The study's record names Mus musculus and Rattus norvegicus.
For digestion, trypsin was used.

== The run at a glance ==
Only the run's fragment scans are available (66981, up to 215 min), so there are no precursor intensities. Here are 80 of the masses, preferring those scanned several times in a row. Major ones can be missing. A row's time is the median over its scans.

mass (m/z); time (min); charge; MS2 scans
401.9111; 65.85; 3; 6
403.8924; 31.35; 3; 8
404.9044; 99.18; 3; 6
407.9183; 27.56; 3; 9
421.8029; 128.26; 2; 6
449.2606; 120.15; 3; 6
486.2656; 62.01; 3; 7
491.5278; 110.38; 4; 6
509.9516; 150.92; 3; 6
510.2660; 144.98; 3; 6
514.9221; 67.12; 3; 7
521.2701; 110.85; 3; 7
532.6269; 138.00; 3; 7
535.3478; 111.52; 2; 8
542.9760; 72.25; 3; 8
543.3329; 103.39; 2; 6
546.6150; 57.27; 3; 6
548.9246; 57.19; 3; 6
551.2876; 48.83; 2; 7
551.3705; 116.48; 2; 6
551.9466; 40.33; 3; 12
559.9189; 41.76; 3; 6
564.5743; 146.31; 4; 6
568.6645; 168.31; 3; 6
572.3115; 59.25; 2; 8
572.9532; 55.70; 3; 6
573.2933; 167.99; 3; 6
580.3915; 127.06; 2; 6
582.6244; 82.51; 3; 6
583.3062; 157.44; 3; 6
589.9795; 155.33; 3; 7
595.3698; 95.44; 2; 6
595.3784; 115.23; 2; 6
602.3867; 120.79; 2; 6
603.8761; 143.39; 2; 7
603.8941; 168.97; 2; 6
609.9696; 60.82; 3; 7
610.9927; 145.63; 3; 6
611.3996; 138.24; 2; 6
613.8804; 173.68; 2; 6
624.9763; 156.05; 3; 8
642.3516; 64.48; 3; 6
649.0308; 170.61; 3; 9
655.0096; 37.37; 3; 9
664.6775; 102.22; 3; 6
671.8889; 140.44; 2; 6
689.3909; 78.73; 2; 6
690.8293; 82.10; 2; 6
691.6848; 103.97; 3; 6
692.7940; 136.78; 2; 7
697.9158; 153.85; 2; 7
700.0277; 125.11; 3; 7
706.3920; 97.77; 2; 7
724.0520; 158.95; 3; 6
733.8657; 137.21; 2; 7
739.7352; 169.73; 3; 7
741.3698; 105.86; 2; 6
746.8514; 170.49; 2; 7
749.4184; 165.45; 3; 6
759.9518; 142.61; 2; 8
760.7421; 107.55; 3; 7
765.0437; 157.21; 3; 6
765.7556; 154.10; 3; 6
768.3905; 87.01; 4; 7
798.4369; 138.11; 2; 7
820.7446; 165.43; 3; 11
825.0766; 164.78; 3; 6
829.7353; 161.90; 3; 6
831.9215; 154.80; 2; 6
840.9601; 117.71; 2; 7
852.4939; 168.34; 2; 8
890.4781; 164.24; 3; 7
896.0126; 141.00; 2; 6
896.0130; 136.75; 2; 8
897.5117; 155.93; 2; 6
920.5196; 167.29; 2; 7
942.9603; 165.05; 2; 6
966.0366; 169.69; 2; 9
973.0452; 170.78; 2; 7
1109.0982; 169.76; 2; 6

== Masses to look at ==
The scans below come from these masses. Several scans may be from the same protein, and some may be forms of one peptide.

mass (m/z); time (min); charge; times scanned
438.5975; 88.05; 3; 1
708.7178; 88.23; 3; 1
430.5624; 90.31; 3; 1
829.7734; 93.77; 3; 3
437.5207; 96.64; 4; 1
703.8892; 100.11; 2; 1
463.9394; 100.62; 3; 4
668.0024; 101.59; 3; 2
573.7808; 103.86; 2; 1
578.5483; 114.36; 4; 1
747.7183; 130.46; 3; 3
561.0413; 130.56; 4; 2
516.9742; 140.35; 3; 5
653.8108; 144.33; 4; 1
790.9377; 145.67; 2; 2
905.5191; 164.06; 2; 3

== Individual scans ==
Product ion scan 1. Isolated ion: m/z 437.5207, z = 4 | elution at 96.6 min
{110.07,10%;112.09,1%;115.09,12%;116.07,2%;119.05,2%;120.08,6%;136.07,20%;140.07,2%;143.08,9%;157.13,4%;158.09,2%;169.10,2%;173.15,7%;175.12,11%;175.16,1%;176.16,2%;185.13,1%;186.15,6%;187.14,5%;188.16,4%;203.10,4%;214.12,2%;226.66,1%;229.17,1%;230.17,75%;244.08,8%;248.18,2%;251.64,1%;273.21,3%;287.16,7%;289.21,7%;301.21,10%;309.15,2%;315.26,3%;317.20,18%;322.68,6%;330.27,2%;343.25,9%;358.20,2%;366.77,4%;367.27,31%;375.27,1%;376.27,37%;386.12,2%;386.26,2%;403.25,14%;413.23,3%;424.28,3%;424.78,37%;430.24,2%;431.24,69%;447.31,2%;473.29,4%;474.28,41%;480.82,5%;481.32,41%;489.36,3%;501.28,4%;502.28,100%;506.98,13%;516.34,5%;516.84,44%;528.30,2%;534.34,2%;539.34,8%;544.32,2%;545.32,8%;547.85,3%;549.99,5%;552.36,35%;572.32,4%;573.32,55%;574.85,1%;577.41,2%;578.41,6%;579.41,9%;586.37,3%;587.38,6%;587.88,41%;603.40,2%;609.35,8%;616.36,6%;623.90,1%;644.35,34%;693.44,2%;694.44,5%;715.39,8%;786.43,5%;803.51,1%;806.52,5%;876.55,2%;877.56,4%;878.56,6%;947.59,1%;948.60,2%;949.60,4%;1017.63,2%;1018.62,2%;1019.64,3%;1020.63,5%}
Candidate peptides:
#1 [+229.1629]-SNAAAAALDK[+229.1629]K[+229.1629], probability 0.99
From: Myosin-7 (Myh7, P02564, Rattus norvegicus) (or a close relative)
Matched peaks: 376.27 = y1; 367.27 = y2 2+; 424.78 = y3 2+; 481.32 = y4 2+; 516.84 = y5 2+; 552.36 = y6 2+; 587.88 = y7 2+; 317.20 = b1; 431.24 = b2; 502.28 = b3; 573.32 = b4; 644.35 = b5; 715.39 = b6; 786.43 = b7; 413.23 = b2-H2O; 289.21 = a1; 403.25 = a2; 474.28 = a3; 545.32 = a4; 616.36 = a5; 115.09 = internal AA-CO; 143.08 = internal AA; 157.13 = internal AL-CO; 185.13 = internal AL; 214.12 = internal AAA; 473.29 = internal DK[+229.1629]; 586.37 = internal LDK[+229.1629]; 230.17 = intact tag

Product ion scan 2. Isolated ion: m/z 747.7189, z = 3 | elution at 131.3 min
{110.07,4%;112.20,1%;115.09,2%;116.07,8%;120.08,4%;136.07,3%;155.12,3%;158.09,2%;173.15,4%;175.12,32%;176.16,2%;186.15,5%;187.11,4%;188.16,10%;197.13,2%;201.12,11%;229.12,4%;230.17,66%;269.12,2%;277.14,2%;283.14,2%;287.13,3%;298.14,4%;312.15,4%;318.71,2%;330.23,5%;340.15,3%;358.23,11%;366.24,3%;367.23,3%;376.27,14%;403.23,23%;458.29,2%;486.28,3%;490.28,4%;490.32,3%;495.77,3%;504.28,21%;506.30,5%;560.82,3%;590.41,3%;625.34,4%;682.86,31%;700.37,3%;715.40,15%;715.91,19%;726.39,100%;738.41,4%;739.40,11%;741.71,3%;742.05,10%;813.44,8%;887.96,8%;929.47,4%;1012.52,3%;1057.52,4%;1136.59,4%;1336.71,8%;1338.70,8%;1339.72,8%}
Candidate peptides:
#1 [+229.1629]-HRLQNEIEDLM[+15.9949]VDVER, probability 0.99
From: Myosin-7 (Myh7, P02564, Rattus norvegicus) (or a close relative)
Matched peaks: 175.12 = y1; 403.23 = y3; 367.23 = b1; 318.71 = b3 2+; 504.28 = b6 2+; 560.82 = b7 2+; 625.34 = b8 2+; 682.86 = b9 2+; 739.40 = b10 2+; 158.09 = y1-NH3; 287.13 = y2-NH3; 813.44 = y7-CH4SO; 1057.52 = y9-CH4SO; 506.30 = b2-NH3; 495.77 = b6-NH3 2+; 726.39 = prec-CH4SO 3+; 741.71 = prec-H2O 3+; 742.05 = prec-NH3 3+; 110.07 = imm H; 230.17 = intact tag

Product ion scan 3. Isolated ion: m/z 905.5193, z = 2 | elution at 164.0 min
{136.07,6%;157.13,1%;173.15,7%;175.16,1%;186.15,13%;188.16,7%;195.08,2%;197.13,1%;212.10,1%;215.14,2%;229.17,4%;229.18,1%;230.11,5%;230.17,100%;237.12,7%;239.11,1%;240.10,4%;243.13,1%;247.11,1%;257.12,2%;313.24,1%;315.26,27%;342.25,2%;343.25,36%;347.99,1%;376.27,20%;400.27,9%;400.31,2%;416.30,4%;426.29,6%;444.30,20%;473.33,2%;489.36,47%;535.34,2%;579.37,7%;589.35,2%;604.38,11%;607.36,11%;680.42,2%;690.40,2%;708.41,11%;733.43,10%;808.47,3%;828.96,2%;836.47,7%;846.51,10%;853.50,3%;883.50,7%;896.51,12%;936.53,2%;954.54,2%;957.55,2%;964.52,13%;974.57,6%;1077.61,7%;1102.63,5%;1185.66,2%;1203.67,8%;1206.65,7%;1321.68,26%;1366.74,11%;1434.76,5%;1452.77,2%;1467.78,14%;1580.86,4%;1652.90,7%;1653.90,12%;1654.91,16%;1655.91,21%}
Candidate peptides:
#1 [+229.1629]-LTYTQQLEDLK[+229.1629], probability 0.99
From: Myosin-7 (Myh7, P02564, Rattus norvegicus)
Matched peaks: 376.27 = y1; 489.36 = y2; 604.38 = y3; 733.43 = y4; 846.51 = y5; 974.57 = y6; 1102.63 = y7; 1203.67 = y8; 1366.74 = y9; 1467.78 = y10; 343.25 = b1; 444.30 = b2; 607.36 = b3; 708.41 = b4; 836.47 = b5; 964.52 = b6; 1077.61 = b7; 1206.65 = b8; 1321.68 = b9; 1434.76 = b10; 957.55 = y6-NH3; 1185.66 = y8-H2O; 426.29 = b2-H2O; 589.35 = b3-H2O; 690.40 = b4-H2O; 315.26 = a1; 416.30 = a2; 579.37 = a3; 680.42 = a4; 808.47 = a5; 936.53 = a6; 896.51 = prec-H2O 2+; 212.10 = internal TQ-H2O; 215.14 = internal LE-CO; 230.11 = internal TQ; 243.13 = internal LE; 257.12 = internal QQ; 136.07 = imm Y; 230.17 = intact tag

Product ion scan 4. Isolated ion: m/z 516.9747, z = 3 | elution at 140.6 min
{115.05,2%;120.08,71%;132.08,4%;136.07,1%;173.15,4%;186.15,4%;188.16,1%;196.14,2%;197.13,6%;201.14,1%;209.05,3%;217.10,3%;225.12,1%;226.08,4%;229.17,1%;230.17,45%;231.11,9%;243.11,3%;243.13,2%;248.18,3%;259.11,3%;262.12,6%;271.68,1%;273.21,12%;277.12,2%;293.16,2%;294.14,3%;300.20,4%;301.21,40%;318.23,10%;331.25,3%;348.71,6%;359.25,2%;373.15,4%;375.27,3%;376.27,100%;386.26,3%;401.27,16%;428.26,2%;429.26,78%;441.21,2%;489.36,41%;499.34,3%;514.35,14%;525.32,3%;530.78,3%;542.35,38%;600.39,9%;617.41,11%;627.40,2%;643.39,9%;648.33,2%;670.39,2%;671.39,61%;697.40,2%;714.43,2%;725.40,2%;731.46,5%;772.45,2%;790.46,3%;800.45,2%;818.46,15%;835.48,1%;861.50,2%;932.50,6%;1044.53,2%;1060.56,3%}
Candidate peptides:
#1 [+229.1629]-AQLEFNQIK[+229.1629], probability 0.99
From: Myosin-7 (Myh7, P02564, Rattus norvegicus) (or a close relative)
Matched peaks: 376.27 = y1; 489.36 = y2; 617.41 = y3; 731.46 = y4; 301.21 = b1; 429.26 = b2; 542.35 = b3; 671.39 = b4; 818.46 = b5; 932.50 = b6; 1060.56 = b7; 359.25 = y1-NH3; 600.39 = y3-NH3; 714.43 = y4-NH3; 861.50 = y5-NH3; 525.32 = b3-NH3; 800.45 = b5-H2O; 273.21 = a1; 401.27 = a2; 514.35 = a3; 643.39 = a4; 790.46 = a5; 225.12 = internal LE-H2O; 243.11 = internal NQ; 243.13 = internal LE; 259.11 = internal EF-H2O; 262.12 = internal FN; 277.12 = internal EF; 120.08 = imm F; 230.17 = intact tag

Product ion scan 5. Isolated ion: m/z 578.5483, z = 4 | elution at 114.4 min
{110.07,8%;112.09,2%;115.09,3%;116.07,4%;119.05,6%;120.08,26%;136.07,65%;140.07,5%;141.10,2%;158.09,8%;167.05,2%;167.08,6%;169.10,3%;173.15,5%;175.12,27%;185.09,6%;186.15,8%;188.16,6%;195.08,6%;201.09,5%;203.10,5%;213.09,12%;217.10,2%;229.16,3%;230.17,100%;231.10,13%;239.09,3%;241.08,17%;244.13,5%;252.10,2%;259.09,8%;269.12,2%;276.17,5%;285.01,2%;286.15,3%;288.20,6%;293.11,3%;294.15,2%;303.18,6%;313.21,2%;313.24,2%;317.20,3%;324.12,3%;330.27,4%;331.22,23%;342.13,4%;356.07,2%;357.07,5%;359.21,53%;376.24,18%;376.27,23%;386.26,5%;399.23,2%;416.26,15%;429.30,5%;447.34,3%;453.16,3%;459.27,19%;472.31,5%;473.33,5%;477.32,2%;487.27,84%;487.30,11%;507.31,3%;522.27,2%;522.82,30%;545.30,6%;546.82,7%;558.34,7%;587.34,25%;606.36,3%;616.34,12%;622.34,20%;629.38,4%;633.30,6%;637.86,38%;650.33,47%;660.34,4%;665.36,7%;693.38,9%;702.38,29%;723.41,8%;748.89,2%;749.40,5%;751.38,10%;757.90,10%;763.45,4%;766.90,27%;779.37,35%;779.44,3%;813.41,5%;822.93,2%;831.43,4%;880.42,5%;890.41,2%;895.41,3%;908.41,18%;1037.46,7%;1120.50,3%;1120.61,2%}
Candidate peptides:
#1 [+229.1629]-EQYEEETEAK[+229.1629]AELQR, probability 0.99
From: Myosin-7 (Myh7, P02564, Rattus norvegicus)
Matched peaks: 175.12 = y1; 303.18 = y2; 416.26 = y3; 545.30 = y4; 616.34 = y5; 487.30 = y6 2+; 522.82 = y7 2+; 587.34 = y8 2+; 637.86 = y9 2+; 702.38 = y10 2+; 766.90 = y11 2+; 831.43 = y12 2+; 359.21 = b1; 487.27 = b2; 650.33 = b3; 779.37 = b4; 908.41 = b5; 1037.46 = b6; 158.09 = y1-NH3; 286.15 = y2-NH3; 399.23 = y3-NH3; 693.38 = y10-H2O 2+; 757.90 = y11-H2O 2+; 633.30 = b3-NH3; 890.41 = b5-H2O; 1120.50 = b7-H2O; 331.22 = a1; 459.27 = a2; 622.34 = a3; 751.38 = a4; 880.42 = a5; 201.09 = internal EA; 203.10 = internal ET-CO; 213.09 = internal ET-H2O; 231.10 = internal ET; 241.08 = internal EE-H2O; 259.09 = internal EE; 293.11 = internal YE; 429.30 = internal AK[+229.1629]; 558.34 = internal EAK[+229.1629]; 629.38 = internal EAK[+229.1629]A; 112.09 = imm R-NH3; 136.07 = imm Y; 230.17 = intact tag

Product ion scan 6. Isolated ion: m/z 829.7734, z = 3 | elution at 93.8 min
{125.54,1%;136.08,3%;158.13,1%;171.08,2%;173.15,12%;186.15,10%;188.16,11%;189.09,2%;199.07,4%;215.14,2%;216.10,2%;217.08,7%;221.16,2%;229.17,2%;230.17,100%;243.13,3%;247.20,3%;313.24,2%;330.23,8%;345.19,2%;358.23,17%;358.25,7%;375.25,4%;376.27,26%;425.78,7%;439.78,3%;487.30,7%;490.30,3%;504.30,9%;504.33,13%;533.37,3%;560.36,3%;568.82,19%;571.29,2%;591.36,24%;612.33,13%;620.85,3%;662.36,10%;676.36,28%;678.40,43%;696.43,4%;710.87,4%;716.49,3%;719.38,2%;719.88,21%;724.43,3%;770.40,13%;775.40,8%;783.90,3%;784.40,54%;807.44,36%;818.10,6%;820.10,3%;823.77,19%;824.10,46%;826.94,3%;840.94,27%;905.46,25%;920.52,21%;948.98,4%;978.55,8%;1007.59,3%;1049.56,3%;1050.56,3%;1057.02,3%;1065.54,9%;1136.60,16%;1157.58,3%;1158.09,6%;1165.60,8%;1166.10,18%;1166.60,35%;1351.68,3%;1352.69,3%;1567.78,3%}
Candidate peptides:
#1 [+229.1629]-QK[+229.1629]YEESQSELESSQK[+229.1629], probability 0.99
From: Myosin-7 (Myh7, P02564, Rattus norvegicus) (or a close relative)
Matched peaks: 376.27 = y1; 504.33 = y2; 591.36 = y3; 678.40 = y4; 807.44 = y5; 920.52 = y6; 1049.56 = y7; 1136.60 = y8; 1351.68 = y10; 1065.54 = y14 2+; 358.23 = b1; 358.25 = b2 2+; 439.78 = b3 2+; 1007.59 = b4; 504.30 = b4 2+; 568.82 = b5 2+; 612.33 = b6 2+; 676.36 = b7 2+; 719.88 = b8 2+; 1567.78 = b9; 784.40 = b9 2+; 840.94 = b10 2+; 905.46 = b11 2+; 948.98 = b12 2+; 487.30 = y2-NH3; 1057.02 = y14-NH3 2+; 710.87 = b8-H2O 2+; 775.40 = b9-H2O 2+; 330.23 = a1; 823.77 = prec-H2O 3+; 824.10 = prec-NH3 3+; 189.09 = internal ES-CO; 199.07 = internal ES-H2O; 215.14 = internal EL-CO; 216.10 = internal SQ; 217.08 = internal ES; 243.13 = internal EL; 136.08 = imm Y; 230.17 = intact tag; 1050.56 = y7 isotope; 1352.69 = y10 isotope

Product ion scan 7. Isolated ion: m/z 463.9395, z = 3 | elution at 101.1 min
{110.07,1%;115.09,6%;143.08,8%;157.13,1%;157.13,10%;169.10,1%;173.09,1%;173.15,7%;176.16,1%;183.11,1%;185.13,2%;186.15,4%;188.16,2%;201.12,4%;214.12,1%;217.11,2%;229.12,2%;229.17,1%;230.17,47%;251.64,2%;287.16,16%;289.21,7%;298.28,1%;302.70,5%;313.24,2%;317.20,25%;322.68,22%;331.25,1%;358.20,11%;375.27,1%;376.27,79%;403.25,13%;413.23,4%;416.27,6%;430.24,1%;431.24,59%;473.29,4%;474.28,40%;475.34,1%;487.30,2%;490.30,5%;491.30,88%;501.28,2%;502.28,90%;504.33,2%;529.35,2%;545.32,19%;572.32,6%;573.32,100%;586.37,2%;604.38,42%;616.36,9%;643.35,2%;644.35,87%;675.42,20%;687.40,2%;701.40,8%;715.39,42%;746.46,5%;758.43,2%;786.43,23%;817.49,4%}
Relative to scan 1, this peptide measures about 357.26 Da lighter. Shared peaks include that scan's b1, b2, b3, b4, b5, b6, b7 and y1. Shifted by that mass, divided by the ion's charge: that scan's y4 2+ to 302.70 (y3 2+ here).
Candidate peptides:
#1 [+229.1629]-SNAAAAALDK[+229.1629], probability 0.99
From: Myosin-7 (Myh7, P02564, Rattus norvegicus) (or a close relative)
Matched peaks: 376.27 = y1; 491.30 = y2; 604.38 = y3; 302.70 = y3 2+; 675.42 = y4; 746.46 = y5; 817.49 = y6; 317.20 = b1; 431.24 = b2; 502.28 = b3; 573.32 = b4; 644.35 = b5; 715.39 = b6; 786.43 = b7; 473.29 = y2-H2O; 586.37 = y3-H2O; 413.23 = b2-H2O; 289.21 = a1; 403.25 = a2; 474.28 = a3; 545.32 = a4; 616.36 = a5; 758.43 = a7; 115.09 = internal AA-CO; 143.08 = internal AA; 157.13 = internal AL-CO; 185.13 = internal AL; 201.12 = internal LD-CO; 214.12 = internal AAA; 229.12 = internal LD; 230.17 = intact tag

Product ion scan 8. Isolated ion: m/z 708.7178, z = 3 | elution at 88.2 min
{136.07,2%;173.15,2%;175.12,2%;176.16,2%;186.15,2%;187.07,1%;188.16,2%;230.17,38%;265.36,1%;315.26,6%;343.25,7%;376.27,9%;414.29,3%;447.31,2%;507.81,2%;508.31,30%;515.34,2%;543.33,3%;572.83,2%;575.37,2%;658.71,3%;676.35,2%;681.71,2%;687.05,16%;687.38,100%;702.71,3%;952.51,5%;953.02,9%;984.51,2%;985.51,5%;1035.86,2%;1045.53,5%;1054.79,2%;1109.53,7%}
Candidate peptides:
#1 [+229.1629]-LAEK[+229.1629]DEEM[+15.9949]EQAK[+229.1629], probability 0.99
From: Myosin-7 (Myh7, P02564, Rattus norvegicus) (or a close relative)
Matched peaks: 376.27 = y1; 447.31 = y2; 575.37 = y3; 1109.53 = y7; 343.25 = b1; 414.29 = b2; 543.33 = b3; 508.31 = b5 2+; 572.83 = b6 2+; 687.38 = y4-NH3; 1045.53 = y7-CH4SO; 315.26 = a1; 515.34 = a3; 702.71 = prec-H2O 3+; 230.17 = intact tag

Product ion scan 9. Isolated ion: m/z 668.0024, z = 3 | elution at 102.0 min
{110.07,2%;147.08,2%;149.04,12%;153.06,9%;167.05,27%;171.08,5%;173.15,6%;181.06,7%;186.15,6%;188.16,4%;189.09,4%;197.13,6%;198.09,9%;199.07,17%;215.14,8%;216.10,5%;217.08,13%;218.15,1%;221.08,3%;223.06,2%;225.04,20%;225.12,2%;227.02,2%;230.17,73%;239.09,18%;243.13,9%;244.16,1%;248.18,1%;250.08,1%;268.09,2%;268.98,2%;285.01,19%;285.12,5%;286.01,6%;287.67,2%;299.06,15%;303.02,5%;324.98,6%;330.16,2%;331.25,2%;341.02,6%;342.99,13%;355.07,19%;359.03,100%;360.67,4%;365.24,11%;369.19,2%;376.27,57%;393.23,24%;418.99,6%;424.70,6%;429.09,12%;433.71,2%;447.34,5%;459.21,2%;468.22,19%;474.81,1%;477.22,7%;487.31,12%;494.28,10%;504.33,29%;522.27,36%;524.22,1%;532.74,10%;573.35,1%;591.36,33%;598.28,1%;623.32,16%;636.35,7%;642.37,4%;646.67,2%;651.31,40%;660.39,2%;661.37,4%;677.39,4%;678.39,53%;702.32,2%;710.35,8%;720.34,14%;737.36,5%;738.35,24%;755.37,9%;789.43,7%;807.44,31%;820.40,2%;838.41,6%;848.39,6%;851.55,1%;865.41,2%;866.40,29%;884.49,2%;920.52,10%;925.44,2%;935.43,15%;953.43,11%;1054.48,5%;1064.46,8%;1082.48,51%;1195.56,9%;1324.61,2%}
Against scan 6, this peptide measures about 485.31 Da lighter. The peaks in common include scan 6's y1, y2, y3, y4, y5 and y6. Shifted by that mass: scan 6's b4 to 522.27 (b2 here), b9 to 1082.48 (b7 here).
Candidate peptides:
#1 [+229.1629]-YEESQSELESSQK[+229.1629], probability 0.99
From: Myosin-7 (Myh7, P02564, Rattus norvegicus) (or a close relative)
Matched peaks: 376.27 = y1; 504.33 = y2; 591.36 = y3; 678.39 = y4; 807.44 = y5; 920.52 = y6; 393.23 = b1; 522.27 = b2; 651.31 = b3; 738.35 = b4; 866.40 = b5; 953.43 = b6; 1082.48 = b7; 1195.56 = b8; 1324.61 = b9; 487.31 = y2-NH3; 244.16 = y2-NH3 2+; 573.35 = y3-H2O; 287.67 = y3-NH3 2+; 660.39 = y4-H2O; 661.37 = y4-NH3; 789.43 = y5-H2O; 720.34 = b4-H2O; 848.39 = b5-H2O; 935.43 = b6-H2O; 1064.46 = b7-H2O; 365.24 = a1; 494.28 = a2; 623.32 = a3; 710.35 = a4; 838.41 = a5; 925.44 = a6; 1054.48 = a7; 189.09 = internal ES-CO; 198.09 = internal SQ-H2O; 199.07 = internal ES-H2O; 215.14 = internal EL-CO; 216.10 = internal SQ; 217.08 = internal ES; 225.12 = internal EL-H2O; 243.13 = internal EL; 330.16 = internal SEL; 230.17 = intact tag

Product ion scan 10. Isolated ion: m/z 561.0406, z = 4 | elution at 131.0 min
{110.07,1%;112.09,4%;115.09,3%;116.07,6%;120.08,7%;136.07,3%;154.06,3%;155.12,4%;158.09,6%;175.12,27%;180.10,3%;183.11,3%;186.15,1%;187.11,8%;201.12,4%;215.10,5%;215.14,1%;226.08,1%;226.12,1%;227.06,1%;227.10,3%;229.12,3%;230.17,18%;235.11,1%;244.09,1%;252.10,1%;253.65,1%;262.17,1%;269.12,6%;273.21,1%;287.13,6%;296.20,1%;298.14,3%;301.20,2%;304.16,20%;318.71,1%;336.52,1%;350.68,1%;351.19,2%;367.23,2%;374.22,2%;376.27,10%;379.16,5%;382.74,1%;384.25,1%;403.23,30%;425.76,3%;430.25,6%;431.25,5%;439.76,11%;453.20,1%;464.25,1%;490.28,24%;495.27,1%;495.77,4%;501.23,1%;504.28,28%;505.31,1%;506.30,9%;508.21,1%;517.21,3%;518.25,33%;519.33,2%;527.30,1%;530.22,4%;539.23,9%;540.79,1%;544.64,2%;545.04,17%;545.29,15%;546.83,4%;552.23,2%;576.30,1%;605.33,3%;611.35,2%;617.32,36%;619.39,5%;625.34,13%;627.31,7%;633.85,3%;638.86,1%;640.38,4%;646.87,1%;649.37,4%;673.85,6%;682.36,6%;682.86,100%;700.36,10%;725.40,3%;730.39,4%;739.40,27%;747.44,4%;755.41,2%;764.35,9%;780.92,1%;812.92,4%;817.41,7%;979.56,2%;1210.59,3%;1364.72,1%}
The same neutral mass as scan 2, in a different charge state and at about the same time. The peaks in common include that scan's b1, b3 2+, b6 2+, b8 2+, b9 2+, b10 2+, y1 and y3.
Candidate peptides:
#1 [+229.1629]-HRLQNEIEDLM[+15.9949]VDVER, probability 0.99
From: Myosin-7 (Myh7, P02564, Rattus norvegicus) (or a close relative)
Matched peaks: 175.12 = y1; 304.16 = y2; 403.23 = y3; 518.25 = y4; 617.32 = y5; 764.35 = y6; 367.23 = b1; 262.17 = b2 2+; 318.71 = b3 2+; 382.74 = b4 2+; 439.76 = b5 2+; 504.28 = b6 2+; 336.52 = b6 3+; 625.34 = b8 2+; 1364.72 = b9; 682.86 = b9 2+; 739.40 = b10 2+; 812.92 = b11 2+; 158.09 = y1-NH3; 287.13 = y2-NH3; 501.23 = y4-NH3; 700.36 = y6-CH4SO; 505.31 = b2-H2O; 506.30 = b2-NH3; 253.65 = b2-NH3 2+; 619.39 = b3-NH3; 747.44 = b4-NH3; 431.25 = b5-NH3 2+; 495.77 = b6-NH3 2+; 673.85 = b9-H2O 2+; 730.39 = b10-H2O 2+; 545.04 = prec-CH4SO 4+; 187.11 = internal VD-CO; 201.12 = internal DL-CO; 215.10 = internal VD; 226.08 = internal NE-H2O; 229.12 = internal DL; 244.09 = internal NE; 110.07 = imm H; 112.09 = imm R-NH3; 230.17 = intact tag; 545.29 = prec-CH4SO 4+ isotope

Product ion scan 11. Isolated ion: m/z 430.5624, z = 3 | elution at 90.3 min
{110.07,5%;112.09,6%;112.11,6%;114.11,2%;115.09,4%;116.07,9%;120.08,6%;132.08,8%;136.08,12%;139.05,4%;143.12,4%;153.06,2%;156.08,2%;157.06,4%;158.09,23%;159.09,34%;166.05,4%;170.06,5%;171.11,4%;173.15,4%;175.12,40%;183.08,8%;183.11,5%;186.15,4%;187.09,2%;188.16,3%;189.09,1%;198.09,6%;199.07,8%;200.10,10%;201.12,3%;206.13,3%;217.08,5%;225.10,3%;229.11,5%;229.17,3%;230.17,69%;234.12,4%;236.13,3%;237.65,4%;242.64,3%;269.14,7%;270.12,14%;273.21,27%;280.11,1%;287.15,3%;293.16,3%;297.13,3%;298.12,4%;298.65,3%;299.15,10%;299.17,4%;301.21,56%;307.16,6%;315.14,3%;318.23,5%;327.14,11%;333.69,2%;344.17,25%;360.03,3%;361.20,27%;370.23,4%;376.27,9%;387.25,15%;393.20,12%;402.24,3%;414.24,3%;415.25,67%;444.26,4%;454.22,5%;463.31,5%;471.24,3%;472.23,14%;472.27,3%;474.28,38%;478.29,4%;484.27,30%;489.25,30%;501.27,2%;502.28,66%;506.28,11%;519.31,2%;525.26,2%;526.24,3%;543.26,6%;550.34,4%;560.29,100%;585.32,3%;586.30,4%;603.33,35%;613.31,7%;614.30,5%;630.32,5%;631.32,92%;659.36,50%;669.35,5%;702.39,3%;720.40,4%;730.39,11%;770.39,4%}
Candidate peptides:
#1 [+229.1629]-ANSEVAQWR, probability 0.99
From: Myosin-7 (Myh7, P02564, Rattus norvegicus) (or a close relative)
Matched peaks: 175.12 = y1; 361.20 = y2; 489.25 = y3; 560.29 = y4; 659.36 = y5; 301.21 = b1; 415.25 = b2; 502.28 = b3; 631.32 = b4; 730.39 = b5; 158.09 = y1-NH3; 344.17 = y2-NH3; 471.24 = y3-H2O; 472.23 = y3-NH3; 543.26 = y4-NH3; 770.39 = y6-H2O; 484.27 = b3-H2O; 613.31 = b4-H2O; 614.30 = b4-NH3; 273.21 = a1; 387.25 = a2; 474.28 = a3; 603.33 = a4; 702.39 = a5; 143.12 = internal VA-CO; 171.11 = internal VA; 189.09 = internal SE-CO; 199.07 = internal SE-H2O; 200.10 = internal AQ; 217.08 = internal SE; 287.15 = internal QW-CO; 299.17 = internal VAQ; 315.14 = internal QW; 112.09 = imm R-NH3; 159.09 = imm W; 230.17 = intact tag

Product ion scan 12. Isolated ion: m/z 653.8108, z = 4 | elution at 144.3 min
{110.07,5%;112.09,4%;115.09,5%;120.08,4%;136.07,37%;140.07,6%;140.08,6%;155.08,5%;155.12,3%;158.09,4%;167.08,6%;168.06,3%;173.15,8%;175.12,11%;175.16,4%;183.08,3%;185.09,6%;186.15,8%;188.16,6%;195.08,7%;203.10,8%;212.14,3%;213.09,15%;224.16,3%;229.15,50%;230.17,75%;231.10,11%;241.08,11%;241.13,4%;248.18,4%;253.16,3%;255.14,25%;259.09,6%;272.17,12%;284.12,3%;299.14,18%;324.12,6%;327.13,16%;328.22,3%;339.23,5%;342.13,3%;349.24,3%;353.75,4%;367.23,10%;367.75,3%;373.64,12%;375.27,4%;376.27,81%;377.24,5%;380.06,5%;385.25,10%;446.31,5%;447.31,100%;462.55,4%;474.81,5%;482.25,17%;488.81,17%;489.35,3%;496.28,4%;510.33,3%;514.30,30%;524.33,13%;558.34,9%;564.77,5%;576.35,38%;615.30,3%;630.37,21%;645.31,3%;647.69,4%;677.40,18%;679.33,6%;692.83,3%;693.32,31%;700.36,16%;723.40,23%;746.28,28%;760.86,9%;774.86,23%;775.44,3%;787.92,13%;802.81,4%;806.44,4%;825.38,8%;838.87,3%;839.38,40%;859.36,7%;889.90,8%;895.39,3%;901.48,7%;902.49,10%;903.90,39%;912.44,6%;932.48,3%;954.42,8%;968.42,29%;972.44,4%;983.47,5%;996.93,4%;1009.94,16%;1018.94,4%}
Candidate peptides:
#1 [+229.1629]-HDC[+45.9877]DLLREQYEEETEAK[+229.1629], probability 0.99
From: Myosin-7 (Myh7, P02564, Rattus norvegicus)
Matched peaks: 376.27 = y1; 447.31 = y2; 224.16 = y2 2+; 576.35 = y3; 677.40 = y4; 806.44 = y5; 367.23 = b1; 482.25 = b2; 746.28 = b4; 373.64 = b4 2+; 859.36 = b5; 972.44 = b6; 564.77 = b7 2+; 693.32 = b9 2+; 462.55 = b9 3+; 774.86 = b10 2+; 839.38 = b11 2+; 903.90 = b12 2+; 968.42 = b13 2+; 1018.94 = b14 2+; 558.34 = y3-H2O; 954.42 = b6-H2O; 895.39 = b12-NH3 2+; 1009.94 = b14-H2O 2+; 339.23 = a1; 203.10 = internal ET-CO; 213.09 = internal ET-H2O; 231.10 = internal ET; 241.08 = internal EE-H2O; 259.09 = internal EE; 380.06 = internal DC[+45.9877]D; 110.07 = imm H; 112.09 = imm R-NH3; 136.07 = imm Y; 230.17 = intact tag

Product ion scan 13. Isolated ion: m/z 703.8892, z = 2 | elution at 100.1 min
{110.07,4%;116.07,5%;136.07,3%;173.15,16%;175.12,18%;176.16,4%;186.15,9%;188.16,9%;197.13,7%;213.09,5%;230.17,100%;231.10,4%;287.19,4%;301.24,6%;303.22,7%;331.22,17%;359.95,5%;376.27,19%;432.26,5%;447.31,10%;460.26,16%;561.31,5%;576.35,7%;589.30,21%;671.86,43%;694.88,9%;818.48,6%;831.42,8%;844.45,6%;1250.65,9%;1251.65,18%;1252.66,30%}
Candidate peptides:
#1 [+229.1629]-TEELEEAK[+229.1629], probability 0.99
From: Myosin-7 (Myh7, P02564, Rattus norvegicus) (or a close relative)
Matched peaks: 376.27 = y1; 447.31 = y2; 576.35 = y3; 818.48 = y5; 331.22 = b1; 460.26 = b2; 589.30 = b3; 831.42 = b5; 303.22 = a1; 432.26 = a2; 561.31 = a3; 694.88 = prec-H2O 2+; 230.17 = intact tag

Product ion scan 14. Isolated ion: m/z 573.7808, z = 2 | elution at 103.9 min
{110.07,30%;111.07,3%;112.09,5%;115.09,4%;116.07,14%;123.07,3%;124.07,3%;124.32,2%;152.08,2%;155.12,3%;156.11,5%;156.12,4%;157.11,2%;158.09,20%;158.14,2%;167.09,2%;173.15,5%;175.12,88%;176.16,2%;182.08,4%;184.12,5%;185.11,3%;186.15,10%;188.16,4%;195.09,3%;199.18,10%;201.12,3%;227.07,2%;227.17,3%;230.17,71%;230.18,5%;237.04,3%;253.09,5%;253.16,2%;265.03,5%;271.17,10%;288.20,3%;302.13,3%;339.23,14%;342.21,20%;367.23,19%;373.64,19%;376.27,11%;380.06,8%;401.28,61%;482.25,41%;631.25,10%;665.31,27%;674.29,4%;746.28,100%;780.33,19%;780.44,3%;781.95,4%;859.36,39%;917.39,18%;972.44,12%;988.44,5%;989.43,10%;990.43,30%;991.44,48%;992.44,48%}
Against scan 12, the neutral mass is about 1465.67 Da lighter. The peaks in common include scan 12's b1, b2, b4, b4 2+, b5 and b6.
Candidate peptides:
#1 [+229.1629]-HDC[+45.9877]DLLR, probability 0.99
From: Myosin-7 (Myh7, P02564, Rattus norvegicus) (or a close relative)
Matched peaks: 175.12 = y1; 288.20 = y2; 401.28 = y3; 665.31 = y5; 780.33 = y6; 367.23 = b1; 482.25 = b2; 631.25 = b3; 746.28 = b4; 373.64 = b4 2+; 859.36 = b5; 972.44 = b6; 157.11 = y1-H2O; 158.09 = y1-NH3; 271.17 = y2-NH3; 339.23 = a1; 199.18 = internal LL-CO; 227.17 = internal LL; 237.04 = internal DC[+45.9877]-CO; 265.03 = internal DC[+45.9877]; 380.06 = internal DC[+45.9877]D; 110.07 = imm H; 112.09 = imm R-NH3; 230.17 = intact tag

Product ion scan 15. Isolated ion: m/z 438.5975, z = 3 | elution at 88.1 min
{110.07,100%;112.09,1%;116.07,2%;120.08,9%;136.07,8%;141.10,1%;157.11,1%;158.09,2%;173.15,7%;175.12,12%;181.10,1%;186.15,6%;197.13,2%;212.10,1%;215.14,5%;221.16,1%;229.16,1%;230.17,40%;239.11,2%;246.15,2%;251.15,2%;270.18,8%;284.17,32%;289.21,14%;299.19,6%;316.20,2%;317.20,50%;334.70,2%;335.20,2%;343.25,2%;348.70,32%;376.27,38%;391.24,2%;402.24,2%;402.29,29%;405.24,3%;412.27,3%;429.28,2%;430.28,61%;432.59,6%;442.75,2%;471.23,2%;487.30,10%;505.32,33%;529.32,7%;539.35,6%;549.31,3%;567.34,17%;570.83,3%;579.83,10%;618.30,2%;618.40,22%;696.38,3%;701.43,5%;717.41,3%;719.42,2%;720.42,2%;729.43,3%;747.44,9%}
Candidate peptides:
#1 [+229.1629]-SIHELEK[+229.1629], probability 0.98
From: Myosin-7 (Myh7, P02564, Rattus norvegicus) (or a close relative)
Matched peaks: 376.27 = y1; 505.32 = y2; 618.40 = y3; 747.44 = y4; 442.75 = y5 2+; 317.20 = b1; 430.28 = b2; 567.34 = b3; 284.17 = b3 2+; 696.38 = b4; 348.70 = b4 2+; 405.24 = b5 2+; 487.30 = y2-H2O; 729.43 = y4-H2O; 412.27 = b2-H2O; 289.21 = a1; 402.29 = a2; 539.35 = a3; 432.59 = prec-H2O 3+; 251.15 = internal IH; 110.07 = imm H; 230.17 = intact tag

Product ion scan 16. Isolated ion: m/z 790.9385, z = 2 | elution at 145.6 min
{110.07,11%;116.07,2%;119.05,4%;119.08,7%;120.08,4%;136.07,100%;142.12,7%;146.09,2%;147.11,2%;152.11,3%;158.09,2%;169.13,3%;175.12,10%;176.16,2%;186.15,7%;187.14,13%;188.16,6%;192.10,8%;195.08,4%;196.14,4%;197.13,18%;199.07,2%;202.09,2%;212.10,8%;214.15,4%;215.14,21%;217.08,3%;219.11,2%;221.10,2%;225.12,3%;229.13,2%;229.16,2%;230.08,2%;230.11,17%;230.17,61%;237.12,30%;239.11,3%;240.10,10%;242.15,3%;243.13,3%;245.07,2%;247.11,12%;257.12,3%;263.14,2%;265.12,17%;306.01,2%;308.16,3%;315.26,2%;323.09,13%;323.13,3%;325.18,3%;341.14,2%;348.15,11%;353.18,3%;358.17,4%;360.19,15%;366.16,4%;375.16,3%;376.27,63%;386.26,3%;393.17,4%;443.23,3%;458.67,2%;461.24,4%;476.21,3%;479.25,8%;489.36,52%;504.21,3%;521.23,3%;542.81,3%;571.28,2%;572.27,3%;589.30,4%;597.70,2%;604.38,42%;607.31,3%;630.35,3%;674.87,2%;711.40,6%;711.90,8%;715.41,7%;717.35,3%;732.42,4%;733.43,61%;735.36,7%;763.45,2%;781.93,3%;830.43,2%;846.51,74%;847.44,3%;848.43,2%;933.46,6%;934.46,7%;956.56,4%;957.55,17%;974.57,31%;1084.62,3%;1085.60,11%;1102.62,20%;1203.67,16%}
Compared with scan 3, this peptide measures about 229.16 Da lighter. The peaks in common include that scan's y1, y2, y3, y4, y5, y6, y7 and y8. Shifted by that mass: scan 3's b2 to 215.14, b4 to 479.25, b5 to 607.31, b6 to 735.36.
Candidate peptides:
#1 LTYTQQLEDLK[+229.1629], probability 0.99
From: Myosin-7 (Myh7, P02564, Rattus norvegicus)
Matched peaks: 376.27 = y1; 489.36 = y2; 604.38 = y3; 733.43 = y4; 846.51 = y5; 974.57 = y6; 1102.62 = y7; 1203.67 = y8; 215.14 = b2; 479.25 = b4; 607.31 = b5; 735.36 = b6; 715.41 = y4-H2O; 956.56 = y6-H2O; 957.55 = y6-NH3; 1084.62 = y7-H2O; 1085.60 = y7-NH3; 542.81 = y7-H2O 2+; 674.87 = y9-H2O 2+; 197.13 = b2-H2O; 360.19 = b3-H2O; 461.24 = b4-H2O; 717.35 = b6-H2O; 830.43 = b7-H2O; 187.14 = a2; 781.93 = prec-H2O 2+; 212.10 = internal TQ-H2O; 214.15 = internal QL-CO; 217.08 = internal ED-CO; 225.12 = internal LE-H2O; 229.13 = internal QQ-CO; 230.11 = internal TQ; 237.12 = internal TY-CO; 242.15 = internal QL; 243.13 = internal LE; 245.07 = internal ED; 247.11 = internal TY-H2O; 257.12 = internal QQ; 265.12 = internal TY; 348.15 = internal TYT-H2O; 358.17 = internal TQQ; 366.16 = internal TYT; 375.16 = internal YTQ-H2O; 393.17 = internal YTQ; 521.23 = internal YTQQ; 136.07 = imm Y; 230.17 = intact tag

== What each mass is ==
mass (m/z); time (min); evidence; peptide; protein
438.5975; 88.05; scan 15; [+229.1629]-SIHELEK[+229.1629]; Myh7 (or a close relative)
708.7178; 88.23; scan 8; [+229.1629]-LAEK[+229.1629]DEEM[+15.9949]EQAK[+229.1629]; Myh7 (or a close relative)
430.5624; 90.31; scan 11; [+229.1629]-ANSEVAQWR; Myh7 (or a close relative)
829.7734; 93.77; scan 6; [+229.1629]-QK[+229.1629]YEESQSELESSQK[+229.1629]; Myh7 (or a close relative)
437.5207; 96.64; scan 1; [+229.1629]-SNAAAAALDK[+229.1629]K[+229.1629]; Myh7 (or a close relative)
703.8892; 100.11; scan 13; [+229.1629]-TEELEEAK[+229.1629]; Myh7 (or a close relative)
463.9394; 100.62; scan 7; [+229.1629]-SNAAAAALDK[+229.1629]; Myh7 (or a close relative)
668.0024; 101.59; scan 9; [+229.1629]-YEESQSELESSQK[+229.1629]; Myh7 (or a close relative)
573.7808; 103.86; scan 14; [+229.1629]-HDC[+45.9877]DLLR; Myh7 (or a close relative)
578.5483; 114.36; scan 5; [+229.1629]-EQYEEETEAK[+229.1629]AELQR; Myh7
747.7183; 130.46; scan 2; [+229.1629]-HRLQNEIEDLM[+15.9949]VDVER; Myh7 (or a close relative)
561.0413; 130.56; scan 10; [+229.1629]-HRLQNEIEDLM[+15.9949]VDVER; Myh7 (or a close relative)
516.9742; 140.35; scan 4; [+229.1629]-AQLEFNQIK[+229.1629]; Myh7 (or a close relative)
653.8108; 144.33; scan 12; [+229.1629]-HDC[+45.9877]DLLREQYEEETEAK[+229.1629]; Myh7
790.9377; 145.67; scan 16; LTYTQQLEDLK[+229.1629]; Myh7
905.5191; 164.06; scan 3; [+229.1629]-LTYTQQLEDLK[+229.1629]; Myh7

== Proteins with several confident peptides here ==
- Scans 1, 2, 3, 4, 5, 6, 7, 8, 9, 10, 11, 12, 13, 14, 15 and 16: 14 peptides of Myosin-7 (Myh7, P02564, Rattus norvegicus). These scans cover residues 1306-1316, 1338-1359, 1364-1372, 1383-1390, 1419-1445, 1458-1472, 1522-1528, 1561-1569 and 1576-1587 of its 1935 residues. 11 of the peptides could also come from a close relative.